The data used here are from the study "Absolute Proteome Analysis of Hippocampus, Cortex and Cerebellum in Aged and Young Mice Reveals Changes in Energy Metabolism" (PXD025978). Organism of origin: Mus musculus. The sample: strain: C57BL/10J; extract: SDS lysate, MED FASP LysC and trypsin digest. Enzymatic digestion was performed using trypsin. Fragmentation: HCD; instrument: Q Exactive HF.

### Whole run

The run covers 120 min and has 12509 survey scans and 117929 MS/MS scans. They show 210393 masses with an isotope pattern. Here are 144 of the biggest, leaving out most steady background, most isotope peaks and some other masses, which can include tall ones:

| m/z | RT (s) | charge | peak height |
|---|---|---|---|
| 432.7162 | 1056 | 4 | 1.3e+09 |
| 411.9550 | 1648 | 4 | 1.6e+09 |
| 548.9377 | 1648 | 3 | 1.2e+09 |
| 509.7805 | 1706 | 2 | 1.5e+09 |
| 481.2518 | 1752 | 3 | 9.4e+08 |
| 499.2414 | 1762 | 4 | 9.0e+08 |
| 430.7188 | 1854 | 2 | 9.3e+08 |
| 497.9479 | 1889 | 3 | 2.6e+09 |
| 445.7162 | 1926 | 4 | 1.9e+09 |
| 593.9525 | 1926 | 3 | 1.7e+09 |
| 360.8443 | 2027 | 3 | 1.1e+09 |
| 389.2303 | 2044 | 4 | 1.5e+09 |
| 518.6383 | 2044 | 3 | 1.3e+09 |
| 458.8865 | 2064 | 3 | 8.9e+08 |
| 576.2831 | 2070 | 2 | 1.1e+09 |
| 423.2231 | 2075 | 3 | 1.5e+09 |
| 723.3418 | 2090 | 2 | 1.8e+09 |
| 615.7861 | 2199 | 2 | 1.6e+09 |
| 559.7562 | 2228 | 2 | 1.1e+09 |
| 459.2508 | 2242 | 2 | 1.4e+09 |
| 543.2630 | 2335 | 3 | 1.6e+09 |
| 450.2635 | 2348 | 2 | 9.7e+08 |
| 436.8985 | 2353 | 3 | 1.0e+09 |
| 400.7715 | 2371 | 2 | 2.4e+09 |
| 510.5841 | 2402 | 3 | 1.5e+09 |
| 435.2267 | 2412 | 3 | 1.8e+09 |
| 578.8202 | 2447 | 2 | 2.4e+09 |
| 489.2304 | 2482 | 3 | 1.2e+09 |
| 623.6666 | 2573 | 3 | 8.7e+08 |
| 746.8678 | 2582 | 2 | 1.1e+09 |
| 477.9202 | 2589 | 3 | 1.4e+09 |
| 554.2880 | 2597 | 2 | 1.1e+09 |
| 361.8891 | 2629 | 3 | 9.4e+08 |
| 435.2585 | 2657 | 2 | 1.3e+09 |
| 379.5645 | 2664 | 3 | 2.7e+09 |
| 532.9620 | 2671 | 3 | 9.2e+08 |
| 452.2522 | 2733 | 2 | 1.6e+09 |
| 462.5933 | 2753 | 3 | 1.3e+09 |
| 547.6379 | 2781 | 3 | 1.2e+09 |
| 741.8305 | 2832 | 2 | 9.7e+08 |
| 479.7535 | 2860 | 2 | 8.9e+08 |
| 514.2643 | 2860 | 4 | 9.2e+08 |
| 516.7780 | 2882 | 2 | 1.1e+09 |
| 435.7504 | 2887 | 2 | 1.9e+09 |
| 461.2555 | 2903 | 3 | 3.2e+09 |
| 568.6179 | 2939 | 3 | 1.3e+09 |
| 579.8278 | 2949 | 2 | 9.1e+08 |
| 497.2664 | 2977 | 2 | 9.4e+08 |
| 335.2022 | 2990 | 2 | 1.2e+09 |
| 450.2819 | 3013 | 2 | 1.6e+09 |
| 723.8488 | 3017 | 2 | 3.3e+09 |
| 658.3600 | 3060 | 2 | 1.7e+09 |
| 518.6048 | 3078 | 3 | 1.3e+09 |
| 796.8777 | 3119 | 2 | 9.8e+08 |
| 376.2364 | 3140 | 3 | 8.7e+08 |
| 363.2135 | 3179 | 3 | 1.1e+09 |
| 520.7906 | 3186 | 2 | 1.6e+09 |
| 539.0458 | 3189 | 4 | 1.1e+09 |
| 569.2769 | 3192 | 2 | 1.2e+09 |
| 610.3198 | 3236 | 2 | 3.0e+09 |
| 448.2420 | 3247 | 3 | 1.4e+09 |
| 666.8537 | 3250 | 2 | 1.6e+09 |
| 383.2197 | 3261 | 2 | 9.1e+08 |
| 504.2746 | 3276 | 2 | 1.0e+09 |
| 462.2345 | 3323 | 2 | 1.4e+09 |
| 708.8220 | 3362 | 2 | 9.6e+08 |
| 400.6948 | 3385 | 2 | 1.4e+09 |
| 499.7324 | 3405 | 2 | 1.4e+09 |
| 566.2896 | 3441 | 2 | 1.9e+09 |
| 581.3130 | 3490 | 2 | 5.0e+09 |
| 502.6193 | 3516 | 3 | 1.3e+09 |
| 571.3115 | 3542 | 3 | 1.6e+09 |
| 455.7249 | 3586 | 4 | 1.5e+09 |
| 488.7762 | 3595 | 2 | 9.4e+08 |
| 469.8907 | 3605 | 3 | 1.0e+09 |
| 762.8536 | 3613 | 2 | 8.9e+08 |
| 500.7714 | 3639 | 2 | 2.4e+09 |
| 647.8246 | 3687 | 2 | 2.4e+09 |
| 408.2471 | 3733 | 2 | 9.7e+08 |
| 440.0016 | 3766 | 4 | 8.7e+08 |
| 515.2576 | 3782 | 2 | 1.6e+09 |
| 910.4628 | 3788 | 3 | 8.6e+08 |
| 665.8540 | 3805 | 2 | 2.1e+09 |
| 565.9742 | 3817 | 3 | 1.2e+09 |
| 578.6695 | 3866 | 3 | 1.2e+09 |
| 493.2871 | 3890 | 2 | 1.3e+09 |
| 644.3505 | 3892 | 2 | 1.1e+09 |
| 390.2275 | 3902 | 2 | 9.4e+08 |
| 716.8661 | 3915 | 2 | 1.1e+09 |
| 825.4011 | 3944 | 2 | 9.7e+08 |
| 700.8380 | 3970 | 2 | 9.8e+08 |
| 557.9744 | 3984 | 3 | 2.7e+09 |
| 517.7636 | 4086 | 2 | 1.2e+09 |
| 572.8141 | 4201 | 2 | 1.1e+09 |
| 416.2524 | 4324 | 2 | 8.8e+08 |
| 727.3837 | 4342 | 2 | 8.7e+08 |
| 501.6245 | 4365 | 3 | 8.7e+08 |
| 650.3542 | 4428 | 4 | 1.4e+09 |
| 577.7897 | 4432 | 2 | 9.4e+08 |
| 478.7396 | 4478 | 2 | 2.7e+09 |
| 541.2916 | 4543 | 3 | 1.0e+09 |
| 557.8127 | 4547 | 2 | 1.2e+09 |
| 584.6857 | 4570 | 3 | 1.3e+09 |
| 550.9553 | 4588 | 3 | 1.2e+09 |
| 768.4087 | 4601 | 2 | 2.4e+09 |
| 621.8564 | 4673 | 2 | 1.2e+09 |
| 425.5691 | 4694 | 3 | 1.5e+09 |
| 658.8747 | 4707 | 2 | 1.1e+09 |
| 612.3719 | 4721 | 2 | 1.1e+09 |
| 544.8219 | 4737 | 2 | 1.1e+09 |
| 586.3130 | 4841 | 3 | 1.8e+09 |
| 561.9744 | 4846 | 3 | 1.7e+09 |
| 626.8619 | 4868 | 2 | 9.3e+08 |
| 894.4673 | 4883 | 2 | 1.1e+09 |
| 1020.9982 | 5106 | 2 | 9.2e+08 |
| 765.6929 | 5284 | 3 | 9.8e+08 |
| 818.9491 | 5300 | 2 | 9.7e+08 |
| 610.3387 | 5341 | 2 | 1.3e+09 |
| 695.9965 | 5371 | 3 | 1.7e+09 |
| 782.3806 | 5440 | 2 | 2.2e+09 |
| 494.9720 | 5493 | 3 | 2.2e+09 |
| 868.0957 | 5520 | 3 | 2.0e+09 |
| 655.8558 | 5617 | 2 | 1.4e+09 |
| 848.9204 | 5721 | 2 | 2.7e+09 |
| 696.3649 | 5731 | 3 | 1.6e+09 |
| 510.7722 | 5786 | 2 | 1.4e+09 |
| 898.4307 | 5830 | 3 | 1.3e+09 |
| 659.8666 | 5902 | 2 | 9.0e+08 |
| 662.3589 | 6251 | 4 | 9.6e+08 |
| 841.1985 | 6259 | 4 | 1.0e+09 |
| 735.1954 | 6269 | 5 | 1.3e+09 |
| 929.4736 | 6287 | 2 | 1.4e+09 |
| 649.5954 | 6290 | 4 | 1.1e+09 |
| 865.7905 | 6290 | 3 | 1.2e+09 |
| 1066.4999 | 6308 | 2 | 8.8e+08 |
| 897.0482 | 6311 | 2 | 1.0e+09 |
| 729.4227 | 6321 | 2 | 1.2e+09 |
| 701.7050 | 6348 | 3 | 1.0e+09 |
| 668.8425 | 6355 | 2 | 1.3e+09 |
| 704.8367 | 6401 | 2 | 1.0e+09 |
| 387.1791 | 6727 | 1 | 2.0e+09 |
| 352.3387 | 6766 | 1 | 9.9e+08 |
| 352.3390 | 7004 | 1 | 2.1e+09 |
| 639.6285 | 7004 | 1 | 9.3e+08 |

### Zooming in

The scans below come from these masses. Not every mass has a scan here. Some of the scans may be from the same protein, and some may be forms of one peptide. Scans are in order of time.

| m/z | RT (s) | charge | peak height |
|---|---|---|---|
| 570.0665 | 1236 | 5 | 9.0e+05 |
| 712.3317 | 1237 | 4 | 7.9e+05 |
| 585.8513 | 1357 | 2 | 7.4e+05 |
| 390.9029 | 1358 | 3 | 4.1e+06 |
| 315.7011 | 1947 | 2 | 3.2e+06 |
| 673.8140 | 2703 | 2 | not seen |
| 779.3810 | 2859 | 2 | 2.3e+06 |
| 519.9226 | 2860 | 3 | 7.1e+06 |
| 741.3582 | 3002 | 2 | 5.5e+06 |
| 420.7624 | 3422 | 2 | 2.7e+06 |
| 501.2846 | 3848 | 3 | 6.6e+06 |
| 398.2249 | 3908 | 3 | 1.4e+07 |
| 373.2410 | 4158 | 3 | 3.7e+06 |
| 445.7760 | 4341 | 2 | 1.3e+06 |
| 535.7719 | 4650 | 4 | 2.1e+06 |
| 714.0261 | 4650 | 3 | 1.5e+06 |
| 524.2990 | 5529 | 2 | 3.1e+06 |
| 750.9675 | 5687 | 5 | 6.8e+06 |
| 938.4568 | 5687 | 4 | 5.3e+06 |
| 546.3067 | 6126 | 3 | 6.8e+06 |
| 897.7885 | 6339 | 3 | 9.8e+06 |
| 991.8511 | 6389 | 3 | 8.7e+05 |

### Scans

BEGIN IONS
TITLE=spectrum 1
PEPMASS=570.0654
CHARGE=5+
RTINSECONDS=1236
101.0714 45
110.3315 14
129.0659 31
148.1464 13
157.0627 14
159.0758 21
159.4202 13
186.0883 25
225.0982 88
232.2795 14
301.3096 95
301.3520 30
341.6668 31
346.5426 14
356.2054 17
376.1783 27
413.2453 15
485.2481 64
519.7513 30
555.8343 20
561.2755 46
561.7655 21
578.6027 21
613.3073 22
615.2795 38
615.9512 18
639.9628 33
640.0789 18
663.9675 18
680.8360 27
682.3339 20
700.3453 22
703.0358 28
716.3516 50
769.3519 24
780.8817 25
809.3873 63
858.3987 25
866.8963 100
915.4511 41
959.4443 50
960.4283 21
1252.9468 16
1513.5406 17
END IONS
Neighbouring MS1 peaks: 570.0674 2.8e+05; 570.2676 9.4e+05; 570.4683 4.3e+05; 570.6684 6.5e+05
Sequence: RQAEQSSAAGQDGEAGRMDTEEARPAK
Conf.: 90%
Protein: RNA-binding protein PNO1 (Pno1, Q9CPS7)
Peak identities: 680.8360 -> y12²⁺, 716.3516 -> y13²⁺, 780.8817 -> y14²⁺, 809.3873 -> y15²⁺, 866.8963 -> y16²⁺, 959.4443 -> y18²⁺, 639.9628 -> y18³⁺, 356.2054 -> b3, 485.2481 -> b4, 613.3073 -> b5, 700.3453 -> b6, 858.3987 -> b8, 615.2795 -> b12²⁺, 682.3339 -> b6-H2O, 341.6668 -> b6-H2O²⁺, 769.3519 -> b7-H2O, 129.0659 -> internal-AG, 159.0758 -> internal-SA, 186.0883 -> internal-GQ, 101.0714 -> Q immonium

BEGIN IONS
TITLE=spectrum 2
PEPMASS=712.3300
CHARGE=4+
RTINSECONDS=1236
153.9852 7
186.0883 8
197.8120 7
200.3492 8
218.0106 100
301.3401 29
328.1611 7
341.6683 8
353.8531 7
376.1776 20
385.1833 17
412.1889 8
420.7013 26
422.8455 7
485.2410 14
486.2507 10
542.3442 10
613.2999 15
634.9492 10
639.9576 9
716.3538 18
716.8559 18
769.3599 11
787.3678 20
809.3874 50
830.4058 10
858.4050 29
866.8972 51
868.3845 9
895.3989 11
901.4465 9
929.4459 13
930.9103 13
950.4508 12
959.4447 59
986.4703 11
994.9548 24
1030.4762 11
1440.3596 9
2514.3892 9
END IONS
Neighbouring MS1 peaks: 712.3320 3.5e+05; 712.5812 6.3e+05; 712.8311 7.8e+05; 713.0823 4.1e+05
The same neutral mass as scan 1, in a different charge state and at about the same time. Recurring here: that scan's b4, b5, b8, y13²⁺, y15²⁺, y16²⁺, y18²⁺ and y18³⁺.
Sequence: RQAEQSSAAGQDGEAGRMDTEEARPAK
Conf.: 90%
Protein: RNA-binding protein PNO1 (Pno1, Q9CPS7)
Peak identities: 542.3442 -> y5, 716.3538 -> y13²⁺, 809.3874 -> y15²⁺, 866.8972 -> y16²⁺, 930.9103 -> y17²⁺, 959.4447 -> y18²⁺, 639.9576 -> y18³⁺, 994.9548 -> y19²⁺, 1030.4762 -> y20²⁺, 485.2410 -> b4, 613.2999 -> b5, 787.3678 -> b7, 858.4050 -> b8, 929.4459 -> b9, 986.4703 -> b10, 950.4508 -> y18-H2O²⁺, 341.6683 -> b6-H2O²⁺, 769.3599 -> b7-H2O, 385.1833 -> b7-H2O²⁺, 420.7013 -> b8-H2O²⁺, 830.4058 -> a8, 901.4465 -> a9, 186.0883 -> internal-GQ, 328.1611 -> internal-AAGQ, 716.8559 -> y13²⁺ iso1

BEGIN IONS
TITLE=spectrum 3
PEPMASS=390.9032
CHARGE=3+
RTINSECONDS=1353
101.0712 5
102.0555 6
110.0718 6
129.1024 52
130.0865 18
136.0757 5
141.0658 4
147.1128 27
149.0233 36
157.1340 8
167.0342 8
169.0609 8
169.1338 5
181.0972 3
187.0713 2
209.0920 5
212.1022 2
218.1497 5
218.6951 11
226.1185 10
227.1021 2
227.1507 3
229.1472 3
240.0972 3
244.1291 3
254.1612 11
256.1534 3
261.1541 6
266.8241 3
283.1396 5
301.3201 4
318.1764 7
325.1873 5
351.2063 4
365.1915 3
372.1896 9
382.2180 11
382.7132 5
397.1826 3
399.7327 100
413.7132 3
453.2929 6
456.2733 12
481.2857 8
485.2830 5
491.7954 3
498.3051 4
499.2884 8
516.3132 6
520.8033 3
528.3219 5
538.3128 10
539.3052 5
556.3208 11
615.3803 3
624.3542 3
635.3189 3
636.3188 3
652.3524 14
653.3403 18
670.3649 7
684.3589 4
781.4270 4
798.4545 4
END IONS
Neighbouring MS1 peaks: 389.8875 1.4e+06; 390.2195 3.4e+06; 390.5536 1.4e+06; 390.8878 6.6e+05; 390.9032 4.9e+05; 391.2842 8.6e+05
Sequence: IRSQAVQQLK
Conf.: 90%
Protein: Lysine--tRNA ligase (Kars1, Q99MN1)
Peak identities: 147.1128 -> y1, 516.3132 -> y4, 615.3803 -> y5, 485.2830 -> b4, 556.3208 -> b5, 129.1024 -> y1-H2O, 130.0865 -> y1-NH3, 498.3051 -> y4-H2O, 499.2884 -> y4-NH3, 538.3128 -> b5-H2O, 528.3219 -> a5, 101.0712 -> Q immonium

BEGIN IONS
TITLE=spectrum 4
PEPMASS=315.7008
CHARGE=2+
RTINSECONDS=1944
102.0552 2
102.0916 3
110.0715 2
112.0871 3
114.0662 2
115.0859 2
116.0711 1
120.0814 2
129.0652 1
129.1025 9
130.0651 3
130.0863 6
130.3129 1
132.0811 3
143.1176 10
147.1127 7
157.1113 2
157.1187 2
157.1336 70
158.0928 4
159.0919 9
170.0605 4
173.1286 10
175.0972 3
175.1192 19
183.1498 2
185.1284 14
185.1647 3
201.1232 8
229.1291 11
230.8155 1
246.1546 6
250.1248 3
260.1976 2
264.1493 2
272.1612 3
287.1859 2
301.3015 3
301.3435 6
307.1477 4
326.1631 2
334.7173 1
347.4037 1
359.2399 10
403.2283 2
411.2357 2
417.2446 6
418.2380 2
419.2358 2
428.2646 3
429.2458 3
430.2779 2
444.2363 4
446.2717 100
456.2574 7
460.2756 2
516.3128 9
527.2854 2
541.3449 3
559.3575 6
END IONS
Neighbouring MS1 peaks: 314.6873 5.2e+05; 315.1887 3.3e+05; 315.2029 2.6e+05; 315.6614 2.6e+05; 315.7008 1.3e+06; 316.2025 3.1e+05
Sequence: unknown

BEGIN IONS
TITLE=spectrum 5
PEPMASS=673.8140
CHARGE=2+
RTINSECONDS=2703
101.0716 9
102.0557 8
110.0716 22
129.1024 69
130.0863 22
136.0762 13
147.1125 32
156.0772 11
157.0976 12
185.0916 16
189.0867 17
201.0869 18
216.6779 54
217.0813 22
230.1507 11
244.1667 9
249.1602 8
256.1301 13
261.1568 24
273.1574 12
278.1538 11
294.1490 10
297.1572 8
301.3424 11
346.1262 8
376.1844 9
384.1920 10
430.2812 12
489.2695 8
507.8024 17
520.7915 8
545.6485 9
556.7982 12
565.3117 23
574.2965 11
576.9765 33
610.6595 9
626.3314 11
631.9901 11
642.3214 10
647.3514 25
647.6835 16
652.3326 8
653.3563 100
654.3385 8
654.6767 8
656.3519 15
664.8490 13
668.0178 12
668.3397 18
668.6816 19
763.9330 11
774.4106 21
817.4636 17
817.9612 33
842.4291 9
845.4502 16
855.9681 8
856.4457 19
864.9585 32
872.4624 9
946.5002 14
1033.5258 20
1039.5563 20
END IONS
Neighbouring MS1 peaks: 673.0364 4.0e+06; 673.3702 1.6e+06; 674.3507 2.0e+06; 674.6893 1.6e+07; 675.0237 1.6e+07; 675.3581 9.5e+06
Sequence: SEEEFVHIN[Deamidated]NK
Conf.: 85%
Close rivals: SEEEFVHINN[Deamidated]K, probability 10%
The site of the modification is ambiguous.
Protein: Lysine--tRNA ligase (Kars1, Q99MN1)
Peak identities under the best match: 147.1125 -> y1, 261.1568 -> y2, 376.1844 -> y3, 489.2695 -> y4, 626.3314 -> y5, 872.4624 -> y7, 217.0813 -> b2, 346.1262 -> b3, 129.1024 -> y1-H2O, 130.0863 -> y1-NH3, 189.0867 -> a2, 102.0557 -> E immonium, 110.0716 -> H immonium

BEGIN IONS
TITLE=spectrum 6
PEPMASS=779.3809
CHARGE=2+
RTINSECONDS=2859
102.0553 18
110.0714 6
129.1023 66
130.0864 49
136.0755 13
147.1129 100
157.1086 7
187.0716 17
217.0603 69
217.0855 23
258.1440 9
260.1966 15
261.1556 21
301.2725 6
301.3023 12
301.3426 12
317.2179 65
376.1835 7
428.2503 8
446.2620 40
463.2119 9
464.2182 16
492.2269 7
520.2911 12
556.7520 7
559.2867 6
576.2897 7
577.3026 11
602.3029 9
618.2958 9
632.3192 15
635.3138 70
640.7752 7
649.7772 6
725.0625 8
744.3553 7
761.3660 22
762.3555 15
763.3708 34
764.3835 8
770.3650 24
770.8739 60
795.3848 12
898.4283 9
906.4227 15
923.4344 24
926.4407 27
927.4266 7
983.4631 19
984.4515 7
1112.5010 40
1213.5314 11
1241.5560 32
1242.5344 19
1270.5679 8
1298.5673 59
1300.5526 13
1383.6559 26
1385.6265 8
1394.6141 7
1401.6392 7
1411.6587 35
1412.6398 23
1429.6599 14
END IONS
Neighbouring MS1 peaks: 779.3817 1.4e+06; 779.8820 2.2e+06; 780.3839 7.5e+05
Sequence: RSLYDQYGEEGLK
Conf.: 99%
Protein: DnaJ heat shock protein family (Hsp40) member B5 (Dnajb5, A2AG30)
Peak identities: 147.1129 -> y1, 260.1966 -> y2, 317.2179 -> y3, 446.2620 -> y4, 632.3192 -> y6, 795.3848 -> y7, 923.4344 -> y8, 1401.6392 -> y12, 520.2911 -> b4, 635.3138 -> b5, 763.3708 -> b6, 926.4407 -> b7, 983.4631 -> b8, 492.2269 -> b8²⁺, 1112.5010 -> b9, 556.7520 -> b9²⁺, 1241.5560 -> b10, 1298.5673 -> b11, 649.7772 -> b11²⁺, 1411.6587 -> b12, 129.1023 -> y1-H2O, 130.0864 -> y1-NH3, 428.2503 -> y4-H2O, 906.4227 -> y8-NH3, 1383.6559 -> y12-H2O, 618.2958 -> b5-NH3, 640.7752 -> b11-H2O²⁺, 1394.6141 -> b12-NH3, 1270.5679 -> a11, 770.3650 -> p-H2O²⁺, 770.8739 -> p-NH3²⁺, 187.0716 -> internal-GE, 102.0553 -> E immonium, 136.0755 -> Y immonium

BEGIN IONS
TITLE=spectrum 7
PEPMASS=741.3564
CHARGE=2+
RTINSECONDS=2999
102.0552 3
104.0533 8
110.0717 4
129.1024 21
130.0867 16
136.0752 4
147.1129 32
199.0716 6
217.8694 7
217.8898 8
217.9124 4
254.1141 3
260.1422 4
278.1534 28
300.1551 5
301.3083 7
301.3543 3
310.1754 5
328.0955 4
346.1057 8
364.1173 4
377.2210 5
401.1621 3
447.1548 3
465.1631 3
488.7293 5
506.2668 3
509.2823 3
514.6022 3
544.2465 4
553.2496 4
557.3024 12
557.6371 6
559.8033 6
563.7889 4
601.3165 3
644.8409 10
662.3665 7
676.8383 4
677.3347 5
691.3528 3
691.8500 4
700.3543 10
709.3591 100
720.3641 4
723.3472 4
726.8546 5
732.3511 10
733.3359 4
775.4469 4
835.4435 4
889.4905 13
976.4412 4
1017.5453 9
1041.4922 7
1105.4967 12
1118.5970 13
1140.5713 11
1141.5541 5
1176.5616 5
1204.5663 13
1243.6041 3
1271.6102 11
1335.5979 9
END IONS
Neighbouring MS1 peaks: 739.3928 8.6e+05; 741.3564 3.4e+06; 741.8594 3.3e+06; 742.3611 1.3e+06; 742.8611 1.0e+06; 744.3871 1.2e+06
Sequence: [Acetyl]-SSM[Oxidation]TQNLREVMK
Conf.: 99%
Protein: Acyl-coenzyme A thioesterase 13 (Acot13, Q9CQR4)
Peak identities: 147.1129 -> y1, 278.1534 -> y2, 377.2210 -> y3, 506.2668 -> y4, 662.3665 -> y5, 775.4469 -> y6, 889.4905 -> y7, 1017.5453 -> y8, 509.2823 -> y8²⁺, 1118.5970 -> y9, 559.8033 -> y9²⁺, 676.8383 -> y11²⁺, 364.1173 -> b3, 465.1631 -> b4, 976.4412 -> b8, 488.7293 -> b8²⁺, 1105.4967 -> b9, 553.2496 -> b9²⁺, 1204.5663 -> b10, 1335.5979 -> b11, 129.1024 -> y1-H2O, 130.0867 -> y1-NH3, 260.1422 -> y2-H2O, 644.8409 -> y11-CH4SO²⁺, 199.0716 -> b2-H2O, 346.1057 -> b3-H2O, 447.1548 -> b4-H2O, 1041.4922 -> b9-CH4SO, 544.2465 -> b9-H2O²⁺, 1140.5713 -> b10-CH4SO, 1271.6102 -> b11-CH4SO, 102.0552 -> a1, 1176.5616 -> a10, 709.3591 -> p-CH4SO²⁺, 732.3511 -> p-H2O²⁺, 104.0533 -> M immonium, 677.3347 -> y11²⁺ iso1

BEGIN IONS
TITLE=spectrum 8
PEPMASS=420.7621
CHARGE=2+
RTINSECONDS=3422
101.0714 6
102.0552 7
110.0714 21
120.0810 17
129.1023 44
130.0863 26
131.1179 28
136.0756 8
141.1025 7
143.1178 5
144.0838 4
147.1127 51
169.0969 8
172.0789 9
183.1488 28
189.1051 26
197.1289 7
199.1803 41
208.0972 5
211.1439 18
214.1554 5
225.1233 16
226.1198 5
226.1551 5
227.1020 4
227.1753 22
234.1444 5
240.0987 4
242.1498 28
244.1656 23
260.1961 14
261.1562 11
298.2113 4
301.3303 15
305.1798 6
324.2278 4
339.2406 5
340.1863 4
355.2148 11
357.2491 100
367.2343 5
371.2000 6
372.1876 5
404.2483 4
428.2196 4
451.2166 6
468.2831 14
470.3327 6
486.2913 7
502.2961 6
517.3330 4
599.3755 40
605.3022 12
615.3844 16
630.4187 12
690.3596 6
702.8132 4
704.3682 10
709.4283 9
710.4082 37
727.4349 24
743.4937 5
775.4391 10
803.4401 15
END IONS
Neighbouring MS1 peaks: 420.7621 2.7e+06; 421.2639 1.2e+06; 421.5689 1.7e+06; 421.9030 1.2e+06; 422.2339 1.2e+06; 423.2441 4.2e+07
Sequence: IQLEPLK
Conf.: 95%
Protein: DnaJ heat shock protein family (Hsp40) member B5 (Dnajb5, A2AG30)
Peak identities: 147.1127 -> y1, 260.1961 -> y2, 357.2491 -> y3, 486.2913 -> y4, 599.3755 -> y5, 727.4349 -> y6, 242.1498 -> b2, 129.1023 -> y1-H2O, 130.0863 -> y1-NH3, 339.2406 -> y3-H2O, 468.2831 -> y4-H2O, 709.4283 -> y6-H2O, 710.4082 -> y6-NH3, 355.2148 -> y6-H2O²⁺, 225.1233 -> b2-NH3, 214.1554 -> a2, 183.1488 -> internal-PL-CO, 211.1439 -> internal-PL, 227.1020 -> internal-EP, 340.1863 -> internal-LEP, 101.0714 -> Q immonium, 102.0552 -> E immonium

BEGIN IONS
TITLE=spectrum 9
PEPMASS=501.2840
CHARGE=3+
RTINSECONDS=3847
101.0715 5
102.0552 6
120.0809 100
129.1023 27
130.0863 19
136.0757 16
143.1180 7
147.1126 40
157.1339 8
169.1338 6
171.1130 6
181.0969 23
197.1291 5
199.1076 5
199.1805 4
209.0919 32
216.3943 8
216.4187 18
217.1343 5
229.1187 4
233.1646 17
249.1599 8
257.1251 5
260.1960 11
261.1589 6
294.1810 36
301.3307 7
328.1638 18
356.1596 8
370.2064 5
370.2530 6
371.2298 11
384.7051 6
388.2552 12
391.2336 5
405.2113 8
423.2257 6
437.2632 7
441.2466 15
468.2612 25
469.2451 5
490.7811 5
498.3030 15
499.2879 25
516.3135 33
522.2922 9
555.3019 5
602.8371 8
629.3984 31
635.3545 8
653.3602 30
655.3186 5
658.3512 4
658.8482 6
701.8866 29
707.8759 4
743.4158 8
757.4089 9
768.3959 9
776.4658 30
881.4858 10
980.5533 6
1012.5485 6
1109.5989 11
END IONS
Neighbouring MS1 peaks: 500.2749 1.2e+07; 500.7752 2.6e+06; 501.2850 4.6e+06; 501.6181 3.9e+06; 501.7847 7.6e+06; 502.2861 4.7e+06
Sequence: VPTQRGDLIVEFK
Conf.: 99%
Protein: DnaJ heat shock protein family (Hsp40) member B5 (Dnajb5, A2AG30)
Peak identities: 147.1126 -> y1, 294.1810 -> y2, 423.2257 -> y3, 522.2922 -> y4, 602.8371 -> y10²⁺, 653.3602 -> y11²⁺, 701.8866 -> y12²⁺, 468.2612 -> y12³⁺, 197.1291 -> b2, 980.5533 -> b9, 490.7811 -> b9²⁺, 129.1023 -> y1-H2O, 130.0863 -> y1-NH3, 405.2113 -> y3-H2O, 169.1338 -> a2, 655.3186 -> internal-PTQRGD, 101.0715 -> Q immonium, 102.0552 -> E immonium, 120.0809 -> F immonium

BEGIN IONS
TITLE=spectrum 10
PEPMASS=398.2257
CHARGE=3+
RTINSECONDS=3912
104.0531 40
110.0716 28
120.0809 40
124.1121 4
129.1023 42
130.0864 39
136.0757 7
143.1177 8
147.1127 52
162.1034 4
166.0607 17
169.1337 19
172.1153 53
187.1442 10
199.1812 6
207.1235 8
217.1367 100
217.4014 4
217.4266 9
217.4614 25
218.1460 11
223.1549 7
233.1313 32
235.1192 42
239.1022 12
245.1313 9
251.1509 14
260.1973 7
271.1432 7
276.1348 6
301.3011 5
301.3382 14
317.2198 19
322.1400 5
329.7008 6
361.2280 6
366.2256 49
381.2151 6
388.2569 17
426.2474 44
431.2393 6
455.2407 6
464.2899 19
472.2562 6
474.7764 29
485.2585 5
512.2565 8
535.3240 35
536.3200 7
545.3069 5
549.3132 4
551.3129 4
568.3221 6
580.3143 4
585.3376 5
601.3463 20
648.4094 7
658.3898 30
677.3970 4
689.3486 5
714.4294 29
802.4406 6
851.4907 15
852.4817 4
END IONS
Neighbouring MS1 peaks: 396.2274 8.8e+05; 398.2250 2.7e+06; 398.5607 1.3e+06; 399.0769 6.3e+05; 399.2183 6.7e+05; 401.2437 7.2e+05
Sequence: MLPHLHFGLK
Conf.: 99%
Protein: Lysine--tRNA ligase (Kars1, Q99MN1)
Peak identities: 147.1127 -> y1, 260.1973 -> y2, 317.2198 -> y3, 464.2899 -> y4, 601.3463 -> y5, 714.4294 -> y6, 851.4907 -> y7, 426.2474 -> y7²⁺, 474.7764 -> y8²⁺, 245.1313 -> b2, 129.1023 -> y1-H2O, 130.0864 -> y1-NH3, 217.1367 -> a2, 207.1235 -> internal-PH-CO, 223.1549 -> internal-HL-CO, 235.1192 -> internal-PH, 251.1509 -> internal-HL, 455.2407 -> internal-LHFG, 689.3486 -> internal-PHLHFG, 104.0531 -> M immonium, 110.0716 -> H immonium, 120.0809 -> F immonium

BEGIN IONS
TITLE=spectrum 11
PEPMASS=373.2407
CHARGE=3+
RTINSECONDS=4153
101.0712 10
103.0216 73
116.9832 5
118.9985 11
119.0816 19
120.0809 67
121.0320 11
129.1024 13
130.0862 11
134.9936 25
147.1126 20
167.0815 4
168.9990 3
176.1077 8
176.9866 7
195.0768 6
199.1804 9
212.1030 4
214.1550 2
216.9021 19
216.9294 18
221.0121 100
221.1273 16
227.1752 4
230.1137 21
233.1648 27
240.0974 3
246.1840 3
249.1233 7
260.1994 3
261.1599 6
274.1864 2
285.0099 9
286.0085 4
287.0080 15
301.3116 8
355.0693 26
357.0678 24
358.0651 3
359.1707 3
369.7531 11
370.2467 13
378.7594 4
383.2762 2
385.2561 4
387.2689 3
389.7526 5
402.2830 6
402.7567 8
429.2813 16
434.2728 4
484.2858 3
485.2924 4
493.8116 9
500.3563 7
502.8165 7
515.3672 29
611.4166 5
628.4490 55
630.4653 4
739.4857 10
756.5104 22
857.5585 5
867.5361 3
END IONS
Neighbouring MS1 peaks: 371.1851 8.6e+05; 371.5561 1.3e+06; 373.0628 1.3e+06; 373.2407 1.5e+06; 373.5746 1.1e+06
Sequence: LFTQILRVK
Conf.: 99%
Protein: Ras-related protein R-Ras (Rras, P10833)
Peak identities: 147.1126 -> y1, 246.1840 -> y2, 402.2830 -> y3, 515.3672 -> y4, 628.4490 -> y5, 756.5104 -> y6, 378.7594 -> y6²⁺, 857.5585 -> y7, 429.2813 -> y7²⁺, 502.8165 -> y8²⁺, 261.1599 -> b2, 129.1024 -> y1-H2O, 130.0862 -> y1-NH3, 385.2561 -> y3-NH3, 739.4857 -> y6-NH3, 370.2467 -> y6-NH3²⁺, 493.8116 -> y8-H2O²⁺, 233.1648 -> a2, 383.2762 -> internal-ILR, 101.0712 -> Q immonium, 120.0809 -> F immonium

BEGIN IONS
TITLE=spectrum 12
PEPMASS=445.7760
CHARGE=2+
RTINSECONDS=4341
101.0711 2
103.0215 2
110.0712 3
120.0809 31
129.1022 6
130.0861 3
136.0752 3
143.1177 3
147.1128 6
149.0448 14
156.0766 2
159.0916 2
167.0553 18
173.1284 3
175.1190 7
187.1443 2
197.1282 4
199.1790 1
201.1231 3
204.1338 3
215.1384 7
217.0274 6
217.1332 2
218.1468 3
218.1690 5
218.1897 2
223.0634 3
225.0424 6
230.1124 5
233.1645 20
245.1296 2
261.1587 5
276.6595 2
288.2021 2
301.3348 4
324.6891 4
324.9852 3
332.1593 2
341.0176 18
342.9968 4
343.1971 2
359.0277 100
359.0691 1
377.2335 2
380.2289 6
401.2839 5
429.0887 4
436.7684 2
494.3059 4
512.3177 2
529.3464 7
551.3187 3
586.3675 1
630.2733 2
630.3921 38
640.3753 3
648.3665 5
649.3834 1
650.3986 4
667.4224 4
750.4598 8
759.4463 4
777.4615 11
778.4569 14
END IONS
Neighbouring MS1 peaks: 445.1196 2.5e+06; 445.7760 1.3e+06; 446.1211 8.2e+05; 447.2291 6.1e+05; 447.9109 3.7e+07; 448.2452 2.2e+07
Compared with scan 11, the neutral mass is about 227.16 Da lighter. The peaks in common include scan 11's b2. Moved by the same mass: scan 11's y3 to 175.1190 (y1 here), y4 to 288.2021 (y2 here), y5 to 401.2839 (y3 here), y6 to 529.3464 (y4 here), y7 to 630.3921 (y5 here).
Sequence: LFTQILR
Conf.: 99%
Protein: Ras-related protein R-Ras (Rras, P10833)
Peak identities: 175.1190 -> y1, 288.2021 -> y2, 401.2839 -> y3, 529.3464 -> y4, 630.3921 -> y5, 777.4615 -> y6, 261.1587 -> b2, 512.3177 -> y4-NH3, 759.4463 -> y6-H2O, 380.2289 -> y6-H2O²⁺, 233.1645 -> a2, 436.7684 -> p-H2O²⁺, 343.1971 -> internal-TQI, 101.0711 -> Q immonium, 120.0809 -> F immonium

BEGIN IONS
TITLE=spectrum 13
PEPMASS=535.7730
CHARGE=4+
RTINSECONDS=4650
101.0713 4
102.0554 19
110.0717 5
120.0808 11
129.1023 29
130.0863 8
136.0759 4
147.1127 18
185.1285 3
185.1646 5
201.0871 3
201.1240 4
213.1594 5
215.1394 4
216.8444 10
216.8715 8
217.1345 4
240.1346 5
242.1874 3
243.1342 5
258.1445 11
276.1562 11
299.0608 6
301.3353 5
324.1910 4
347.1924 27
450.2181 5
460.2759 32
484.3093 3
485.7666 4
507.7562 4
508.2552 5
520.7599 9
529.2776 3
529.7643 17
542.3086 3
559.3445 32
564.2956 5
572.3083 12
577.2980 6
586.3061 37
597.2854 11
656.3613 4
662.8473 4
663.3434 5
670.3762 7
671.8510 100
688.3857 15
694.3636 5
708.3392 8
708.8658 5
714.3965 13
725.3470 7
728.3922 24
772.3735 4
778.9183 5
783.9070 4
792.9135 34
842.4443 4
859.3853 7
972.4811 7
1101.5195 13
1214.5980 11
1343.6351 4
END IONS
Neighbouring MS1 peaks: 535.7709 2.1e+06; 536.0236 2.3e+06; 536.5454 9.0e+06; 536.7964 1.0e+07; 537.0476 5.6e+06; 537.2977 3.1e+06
Sequence: EREARDSLTLPFQFSSEK
Conf.: 90%
Protein: Elongator complex protein 5 (Elp5, Q99L85)
Peak identities: 147.1127 -> y1, 276.1562 -> y2, 450.2181 -> y4, 597.2854 -> y5, 725.3470 -> y6, 529.7643 -> b9²⁺, 586.3061 -> b10²⁺, 564.2956 -> b14³⁺, 129.1023 -> y1-H2O, 130.0863 -> y1-NH3, 258.1445 -> y2-H2O, 520.7599 -> b9-H2O²⁺, 577.2980 -> b10-H2O²⁺, 102.0554 -> a1, 101.0713 -> Q immonium, 120.0808 -> F immonium
Looks chimeric with: KLELSENRISGDLEVLAEK (4+, m/z 536.55): 242.1874 -> b2, 347.1924 -> y3, 460.2759 -> y4, 484.3093 -> b4, 559.3445 -> y5, 688.3857 -> y6

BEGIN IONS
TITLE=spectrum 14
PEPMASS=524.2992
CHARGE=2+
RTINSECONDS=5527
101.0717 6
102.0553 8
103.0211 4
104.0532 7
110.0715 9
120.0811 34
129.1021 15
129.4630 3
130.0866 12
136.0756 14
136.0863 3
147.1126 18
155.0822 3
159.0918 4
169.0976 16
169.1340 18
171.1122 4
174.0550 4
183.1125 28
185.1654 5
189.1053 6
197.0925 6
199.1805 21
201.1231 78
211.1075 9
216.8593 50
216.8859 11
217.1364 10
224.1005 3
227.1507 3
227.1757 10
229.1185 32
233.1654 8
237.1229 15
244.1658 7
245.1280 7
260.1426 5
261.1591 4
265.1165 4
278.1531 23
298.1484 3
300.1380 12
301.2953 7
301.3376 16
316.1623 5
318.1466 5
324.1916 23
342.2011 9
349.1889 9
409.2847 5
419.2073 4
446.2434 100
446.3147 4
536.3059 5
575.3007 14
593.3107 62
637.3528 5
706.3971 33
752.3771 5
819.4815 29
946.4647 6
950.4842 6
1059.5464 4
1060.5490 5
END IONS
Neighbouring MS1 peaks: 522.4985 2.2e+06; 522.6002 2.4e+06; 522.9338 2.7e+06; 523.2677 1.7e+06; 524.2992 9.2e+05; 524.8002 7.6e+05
Sequence: EVLLFPAMK
Conf.: 99%
Protein: Lysine--tRNA ligase (Kars1, Q99MN1)
Peak identities: 147.1126 -> y1, 278.1531 -> y2, 349.1889 -> y3, 446.2434 -> y4, 593.3107 -> y5, 706.3971 -> y6, 819.4815 -> y7, 229.1185 -> b2, 342.2011 -> b3, 129.1021 -> y1-H2O, 130.0866 -> y1-NH3, 260.1426 -> y2-H2O, 211.1075 -> b2-H2O, 324.1916 -> b3-H2O, 102.0553 -> a1, 201.1231 -> a2, 169.0976 -> internal-PA, 199.1805 -> internal-LL-CO, 227.1757 -> internal-LL, 233.1654 -> internal-LF-CO, 245.1280 -> internal-FP, 261.1591 -> internal-LF, 300.1380 -> internal-PAM, 104.0532 -> M immonium, 120.0811 -> F immonium

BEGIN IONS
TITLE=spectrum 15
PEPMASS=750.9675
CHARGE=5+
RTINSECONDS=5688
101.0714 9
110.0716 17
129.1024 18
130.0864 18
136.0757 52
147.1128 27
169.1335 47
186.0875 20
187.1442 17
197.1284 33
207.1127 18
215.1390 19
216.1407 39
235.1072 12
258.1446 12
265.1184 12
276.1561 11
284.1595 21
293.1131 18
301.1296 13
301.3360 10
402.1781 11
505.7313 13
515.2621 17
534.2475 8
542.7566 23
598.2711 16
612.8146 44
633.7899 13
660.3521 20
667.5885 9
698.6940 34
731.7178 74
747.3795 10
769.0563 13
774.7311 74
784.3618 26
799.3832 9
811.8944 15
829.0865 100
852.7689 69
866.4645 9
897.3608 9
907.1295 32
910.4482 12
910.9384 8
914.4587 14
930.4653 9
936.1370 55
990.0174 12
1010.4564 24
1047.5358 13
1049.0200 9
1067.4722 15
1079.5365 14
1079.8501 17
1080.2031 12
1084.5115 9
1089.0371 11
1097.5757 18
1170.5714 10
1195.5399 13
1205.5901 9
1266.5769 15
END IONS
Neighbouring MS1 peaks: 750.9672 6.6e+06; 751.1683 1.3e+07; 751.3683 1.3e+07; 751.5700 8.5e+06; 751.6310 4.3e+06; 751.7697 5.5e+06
Sequence: ITYHPDGPEGQAYEVDFTPPFRRISMVEELEK
Conf.: 90%
Protein: Lysine--tRNA ligase (Kars1, Q99MN1)
Peak identities: 147.1128 -> y1, 276.1561 -> y2, 990.0174 -> y16²⁺, 660.3521 -> y16³⁺, 1047.5358 -> y17²⁺, 698.6940 -> y17³⁺, 731.7178 -> y18³⁺, 774.7311 -> y19³⁺, 829.0865 -> y20³⁺, 852.7689 -> y21³⁺, 914.4587 -> y23³⁺, 215.1390 -> b2, 515.2621 -> b4, 784.3618 -> b7, 1010.4564 -> b9, 505.7313 -> b9²⁺, 1067.4722 -> b10, 534.2475 -> b10²⁺, 1195.5399 -> b11, 598.2711 -> b11²⁺, 1266.5769 -> b12, 633.7899 -> b12²⁺, 129.1024 -> y1-H2O, 130.0864 -> y1-NH3, 258.1446 -> y2-H2O, 197.1284 -> b2-H2O, 187.1442 -> a2, 186.0875 -> internal-GQ, 207.1127 -> internal-AY-CO, 235.1072 -> internal-AY, 265.1184 -> internal-TY, 293.1131 -> internal-YE, 301.1296 -> internal-YH, 402.1781 -> internal-TYH, 101.0714 -> Q immonium, 110.0716 -> H immonium, 136.0757 -> Y immonium

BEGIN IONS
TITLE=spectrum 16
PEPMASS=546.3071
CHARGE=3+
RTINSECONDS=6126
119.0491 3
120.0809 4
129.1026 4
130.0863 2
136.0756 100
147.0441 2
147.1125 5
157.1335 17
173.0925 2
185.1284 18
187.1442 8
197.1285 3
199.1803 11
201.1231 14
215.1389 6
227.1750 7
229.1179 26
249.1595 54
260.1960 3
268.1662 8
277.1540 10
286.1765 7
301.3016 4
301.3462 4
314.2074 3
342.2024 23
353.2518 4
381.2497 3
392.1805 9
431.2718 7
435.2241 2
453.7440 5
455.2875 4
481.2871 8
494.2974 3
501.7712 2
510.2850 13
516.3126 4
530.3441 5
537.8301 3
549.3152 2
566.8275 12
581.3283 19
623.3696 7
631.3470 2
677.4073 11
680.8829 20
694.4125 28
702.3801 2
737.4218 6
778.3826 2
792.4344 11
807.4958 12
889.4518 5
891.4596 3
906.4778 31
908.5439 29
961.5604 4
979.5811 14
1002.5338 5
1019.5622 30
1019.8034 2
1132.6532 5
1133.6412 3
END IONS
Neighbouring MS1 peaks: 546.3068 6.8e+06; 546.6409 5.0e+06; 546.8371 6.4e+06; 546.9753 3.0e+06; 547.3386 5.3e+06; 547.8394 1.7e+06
Sequence: YLDLILNDFVRQK
Conf.: 99%
Protein: Lysine--tRNA ligase (Kars1, Q99MN1)
Peak identities: 147.1125 -> y1, 431.2718 -> y3, 530.3441 -> y4, 677.4073 -> y5, 792.4344 -> y6, 906.4778 -> y7, 453.7440 -> y7²⁺, 1019.5622 -> y8, 510.2850 -> y8²⁺, 1132.6532 -> y9, 566.8275 -> y9²⁺, 623.3696 -> y10²⁺, 680.8829 -> y11²⁺, 737.4218 -> y12²⁺, 277.1540 -> b2, 392.1805 -> b3, 129.1026 -> y1-H2O, 130.0863 -> y1-NH3, 889.4518 -> y7-NH3, 1002.5338 -> y8-NH3, 501.7712 -> y8-NH3²⁺, 249.1595 -> a2, 199.1803 -> internal-LI-CO, 201.1231 -> internal-LD-CO, 227.1750 -> internal-LI, 229.1179 -> internal-LD, 342.2024 -> internal-LDL, 455.2875 -> internal-LDLI, 120.0809 -> F immonium, 136.0756 -> Y immonium
Looks chimeric with: IATLISSFLK (2+, m/z 546.84): 185.1284 -> b2, 260.1960 -> y2, 286.1765 -> b3, 494.2974 -> y4, 581.3283 -> y5, 694.4125 -> y6, 807.4958 -> y7, 908.5439 -> y8, 979.5811 -> y9

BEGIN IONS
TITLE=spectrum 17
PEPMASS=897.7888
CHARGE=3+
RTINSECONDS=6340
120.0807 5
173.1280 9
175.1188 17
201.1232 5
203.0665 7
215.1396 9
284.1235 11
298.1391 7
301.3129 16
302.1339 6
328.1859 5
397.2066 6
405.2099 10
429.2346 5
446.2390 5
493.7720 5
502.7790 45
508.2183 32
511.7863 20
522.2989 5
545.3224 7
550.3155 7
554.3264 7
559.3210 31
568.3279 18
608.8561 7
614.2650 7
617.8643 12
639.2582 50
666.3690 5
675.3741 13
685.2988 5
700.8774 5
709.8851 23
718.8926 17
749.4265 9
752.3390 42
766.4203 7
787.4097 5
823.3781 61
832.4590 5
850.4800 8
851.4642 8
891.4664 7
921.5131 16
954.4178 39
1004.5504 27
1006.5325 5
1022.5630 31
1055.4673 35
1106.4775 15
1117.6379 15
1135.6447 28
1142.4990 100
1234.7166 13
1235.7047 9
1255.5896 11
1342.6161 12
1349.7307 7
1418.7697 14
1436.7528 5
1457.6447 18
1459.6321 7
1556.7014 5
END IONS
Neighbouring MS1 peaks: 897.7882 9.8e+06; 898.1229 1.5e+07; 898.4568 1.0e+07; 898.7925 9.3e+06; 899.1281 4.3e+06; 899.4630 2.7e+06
Sequence: LGTLHGGLTATLVDSISTMALMCTER
Conf.: 99%
Protein: Acyl-coenzyme A thioesterase 13 (Acot13, Q9CQR4)
Peak identities: 175.1188 -> y1, 405.2099 -> y3, 508.2183 -> y4, 639.2582 -> y5, 752.3390 -> y6, 823.3781 -> y7, 954.4178 -> y8, 1055.4673 -> y9, 1142.4990 -> y10, 1255.5896 -> y11, 1342.6161 -> y12, 1457.6447 -> y13, 1556.7014 -> y14, 522.2989 -> b5, 749.4265 -> b8, 850.4800 -> b9, 921.5131 -> b10, 1022.5630 -> b11, 511.7863 -> b11²⁺, 1135.6447 -> b12, 568.3279 -> b12²⁺, 1234.7166 -> b13, 617.8643 -> b13²⁺, 1349.7307 -> b14, 675.3741 -> b14²⁺, 718.8926 -> b15²⁺, 832.4590 -> b9-H2O, 1004.5504 -> b11-H2O, 502.7790 -> b11-H2O²⁺, 1117.6379 -> b12-H2O, 559.3210 -> b12-H2O²⁺, 608.8561 -> b13-H2O²⁺, 666.3690 -> b14-H2O²⁺, 1418.7697 -> b15-H2O, 709.8851 -> b15-H2O²⁺, 766.4203 -> b16-H2O²⁺, 173.1280 -> internal-SI-CO, 201.1232 -> internal-SI, 203.0665 -> internal-DS, 215.1396 -> internal-TL, 284.1235 -> internal-VDS-H2O, 302.1339 -> internal-VDS, 328.1859 -> internal-LVD, 429.2346 -> internal-TLVD

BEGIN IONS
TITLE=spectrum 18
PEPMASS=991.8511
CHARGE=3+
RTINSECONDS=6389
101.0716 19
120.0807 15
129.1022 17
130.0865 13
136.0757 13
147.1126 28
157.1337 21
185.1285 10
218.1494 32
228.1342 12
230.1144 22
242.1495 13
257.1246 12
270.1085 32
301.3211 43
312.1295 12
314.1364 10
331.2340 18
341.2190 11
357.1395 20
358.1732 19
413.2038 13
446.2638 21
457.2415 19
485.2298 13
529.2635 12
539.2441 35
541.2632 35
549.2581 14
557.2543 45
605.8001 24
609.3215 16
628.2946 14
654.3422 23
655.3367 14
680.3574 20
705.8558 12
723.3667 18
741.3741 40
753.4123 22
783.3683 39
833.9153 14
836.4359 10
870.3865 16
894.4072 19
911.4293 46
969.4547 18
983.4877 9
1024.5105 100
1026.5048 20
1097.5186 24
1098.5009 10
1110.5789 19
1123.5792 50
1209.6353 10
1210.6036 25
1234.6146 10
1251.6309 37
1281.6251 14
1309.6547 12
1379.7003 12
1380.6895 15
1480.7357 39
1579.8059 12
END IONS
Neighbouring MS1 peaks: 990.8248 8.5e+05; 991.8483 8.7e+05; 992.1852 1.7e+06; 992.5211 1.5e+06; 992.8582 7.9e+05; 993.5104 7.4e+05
Sequence: ALPGDSSLPTDVQLVTQQVIQCAYDIAK
Conf.: 90%
Protein: ARF GTPase-activating protein GIT2 (Git2, Q9JLQ2)
Peak identities: 147.1126 -> y1, 218.1494 -> y2, 331.2340 -> y3, 446.2638 -> y4, 609.3215 -> y5, 680.3574 -> y6, 783.3683 -> y7, 911.4293 -> y8, 1024.5105 -> y9, 1123.5792 -> y10, 1251.6309 -> y11, 1379.7003 -> y12, 1480.7357 -> y13, 1579.8059 -> y14, 185.1285 -> b2, 541.2632 -> b6, 628.2946 -> b7, 741.3741 -> b8, 1281.6251 -> b13, 129.1022 -> y1-H2O, 130.0865 -> y1-NH3, 894.4072 -> y8-NH3, 1234.6146 -> y11-NH3, 1309.6547 -> y24-NH3²⁺, 723.3667 -> b8-H2O, 157.1337 -> a2, 228.1342 -> internal-VQ, 230.1144 -> internal-TQ, 242.1495 -> internal-QL, 257.1246 -> internal-QQ, 270.1085 -> internal-PGD, 314.1364 -> internal-PTD, 341.2190 -> internal-VQL, 357.1395 -> internal-PGDS, 358.1732 -> internal-TQQ, 413.2038 -> internal-PTDV, 457.2415 -> internal-VTQQ, 557.2543 -> internal-PGDSSL, 654.3422 -> internal-PTDVQL, 101.0716 -> Q immonium, 136.0757 -> Y immonium

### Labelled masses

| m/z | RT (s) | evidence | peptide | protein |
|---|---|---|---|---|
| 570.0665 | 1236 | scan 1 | RQAEQSSAAGQDGEAGRMDTEEARPAK | Pno1 |
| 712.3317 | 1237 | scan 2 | RQAEQSSAAGQDGEAGRMDTEEARPAK | Pno1 |
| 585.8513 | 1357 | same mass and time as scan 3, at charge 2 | IRSQAVQQLK | Kars1 |
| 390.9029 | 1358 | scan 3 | IRSQAVQQLK | Kars1 |
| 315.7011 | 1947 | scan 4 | unlabelled | - |
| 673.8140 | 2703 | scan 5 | SEEEFVHIN[Deamidated]NK (site uncertain) | Kars1 |
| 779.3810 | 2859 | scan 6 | RSLYDQYGEEGLK | Dnajb5 |
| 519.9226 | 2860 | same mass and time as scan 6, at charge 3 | RSLYDQYGEEGLK | Dnajb5 |
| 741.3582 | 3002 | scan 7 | [Acetyl]-SSM[Oxidation]TQNLREVMK | Acot13 |
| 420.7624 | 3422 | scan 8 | IQLEPLK | Dnajb5 |
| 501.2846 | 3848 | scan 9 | VPTQRGDLIVEFK | Dnajb5 |
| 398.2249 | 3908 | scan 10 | MLPHLHFGLK | Kars1 |
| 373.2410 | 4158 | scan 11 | LFTQILRVK | Rras |
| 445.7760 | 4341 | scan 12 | LFTQILR | Rras |
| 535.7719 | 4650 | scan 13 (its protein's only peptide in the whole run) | EREARDSLTLPFQFSSEK | Elp5 (rests on one peptide) |
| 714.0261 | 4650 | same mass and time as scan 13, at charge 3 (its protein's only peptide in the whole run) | EREARDSLTLPFQFSSEK | Elp5 (rests on one peptide) |
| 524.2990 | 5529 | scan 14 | EVLLFPAMK | Kars1 |
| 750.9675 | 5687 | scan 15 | ITYHPDGPEGQAYEVDFTPPFRRISMVEELEK | Kars1 |
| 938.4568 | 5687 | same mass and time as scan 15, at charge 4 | ITYHPDGPEGQAYEVDFTPPFRRISMVEELEK | Kars1 |
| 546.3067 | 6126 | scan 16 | YLDLILNDFVRQK | Kars1 |
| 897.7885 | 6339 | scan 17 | LGTLHGGLTATLVDSISTMALMCTER | Acot13 |
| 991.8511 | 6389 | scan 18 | ALPGDSSLPTDVQLVTQQVIQCAYDIAK | Git2 |

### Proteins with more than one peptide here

- Scans 3, 5, 10, 14, 15 and 16: 6 peptides of Lysine--tRNA ligase (Kars1, Q99MN1). These scans cover residues 77-86, 163-173, 210-219, 229-241, 369-400 and 564-572 of its 595 residues.
- Scans 6, 8 and 9: 3 peptides of DnaJ heat shock protein family (Hsp40) member B5 (Dnajb5, A2AG30). These scans cover residues 4-10, 95-107 and 348-360 of its 382 residues.
- Scans 7 and 17: 2 peptides of Acyl-coenzyme A thioesterase 13 (Acot13, Q9CQR4). These scans cover residues 2-13 and 52-77 of its 140 residues.
- Scans 11 and 12: 2 peptides of Ras-related protein R-Ras (Rras, P10833). These scans cover residues 122-130 of its 218 residues.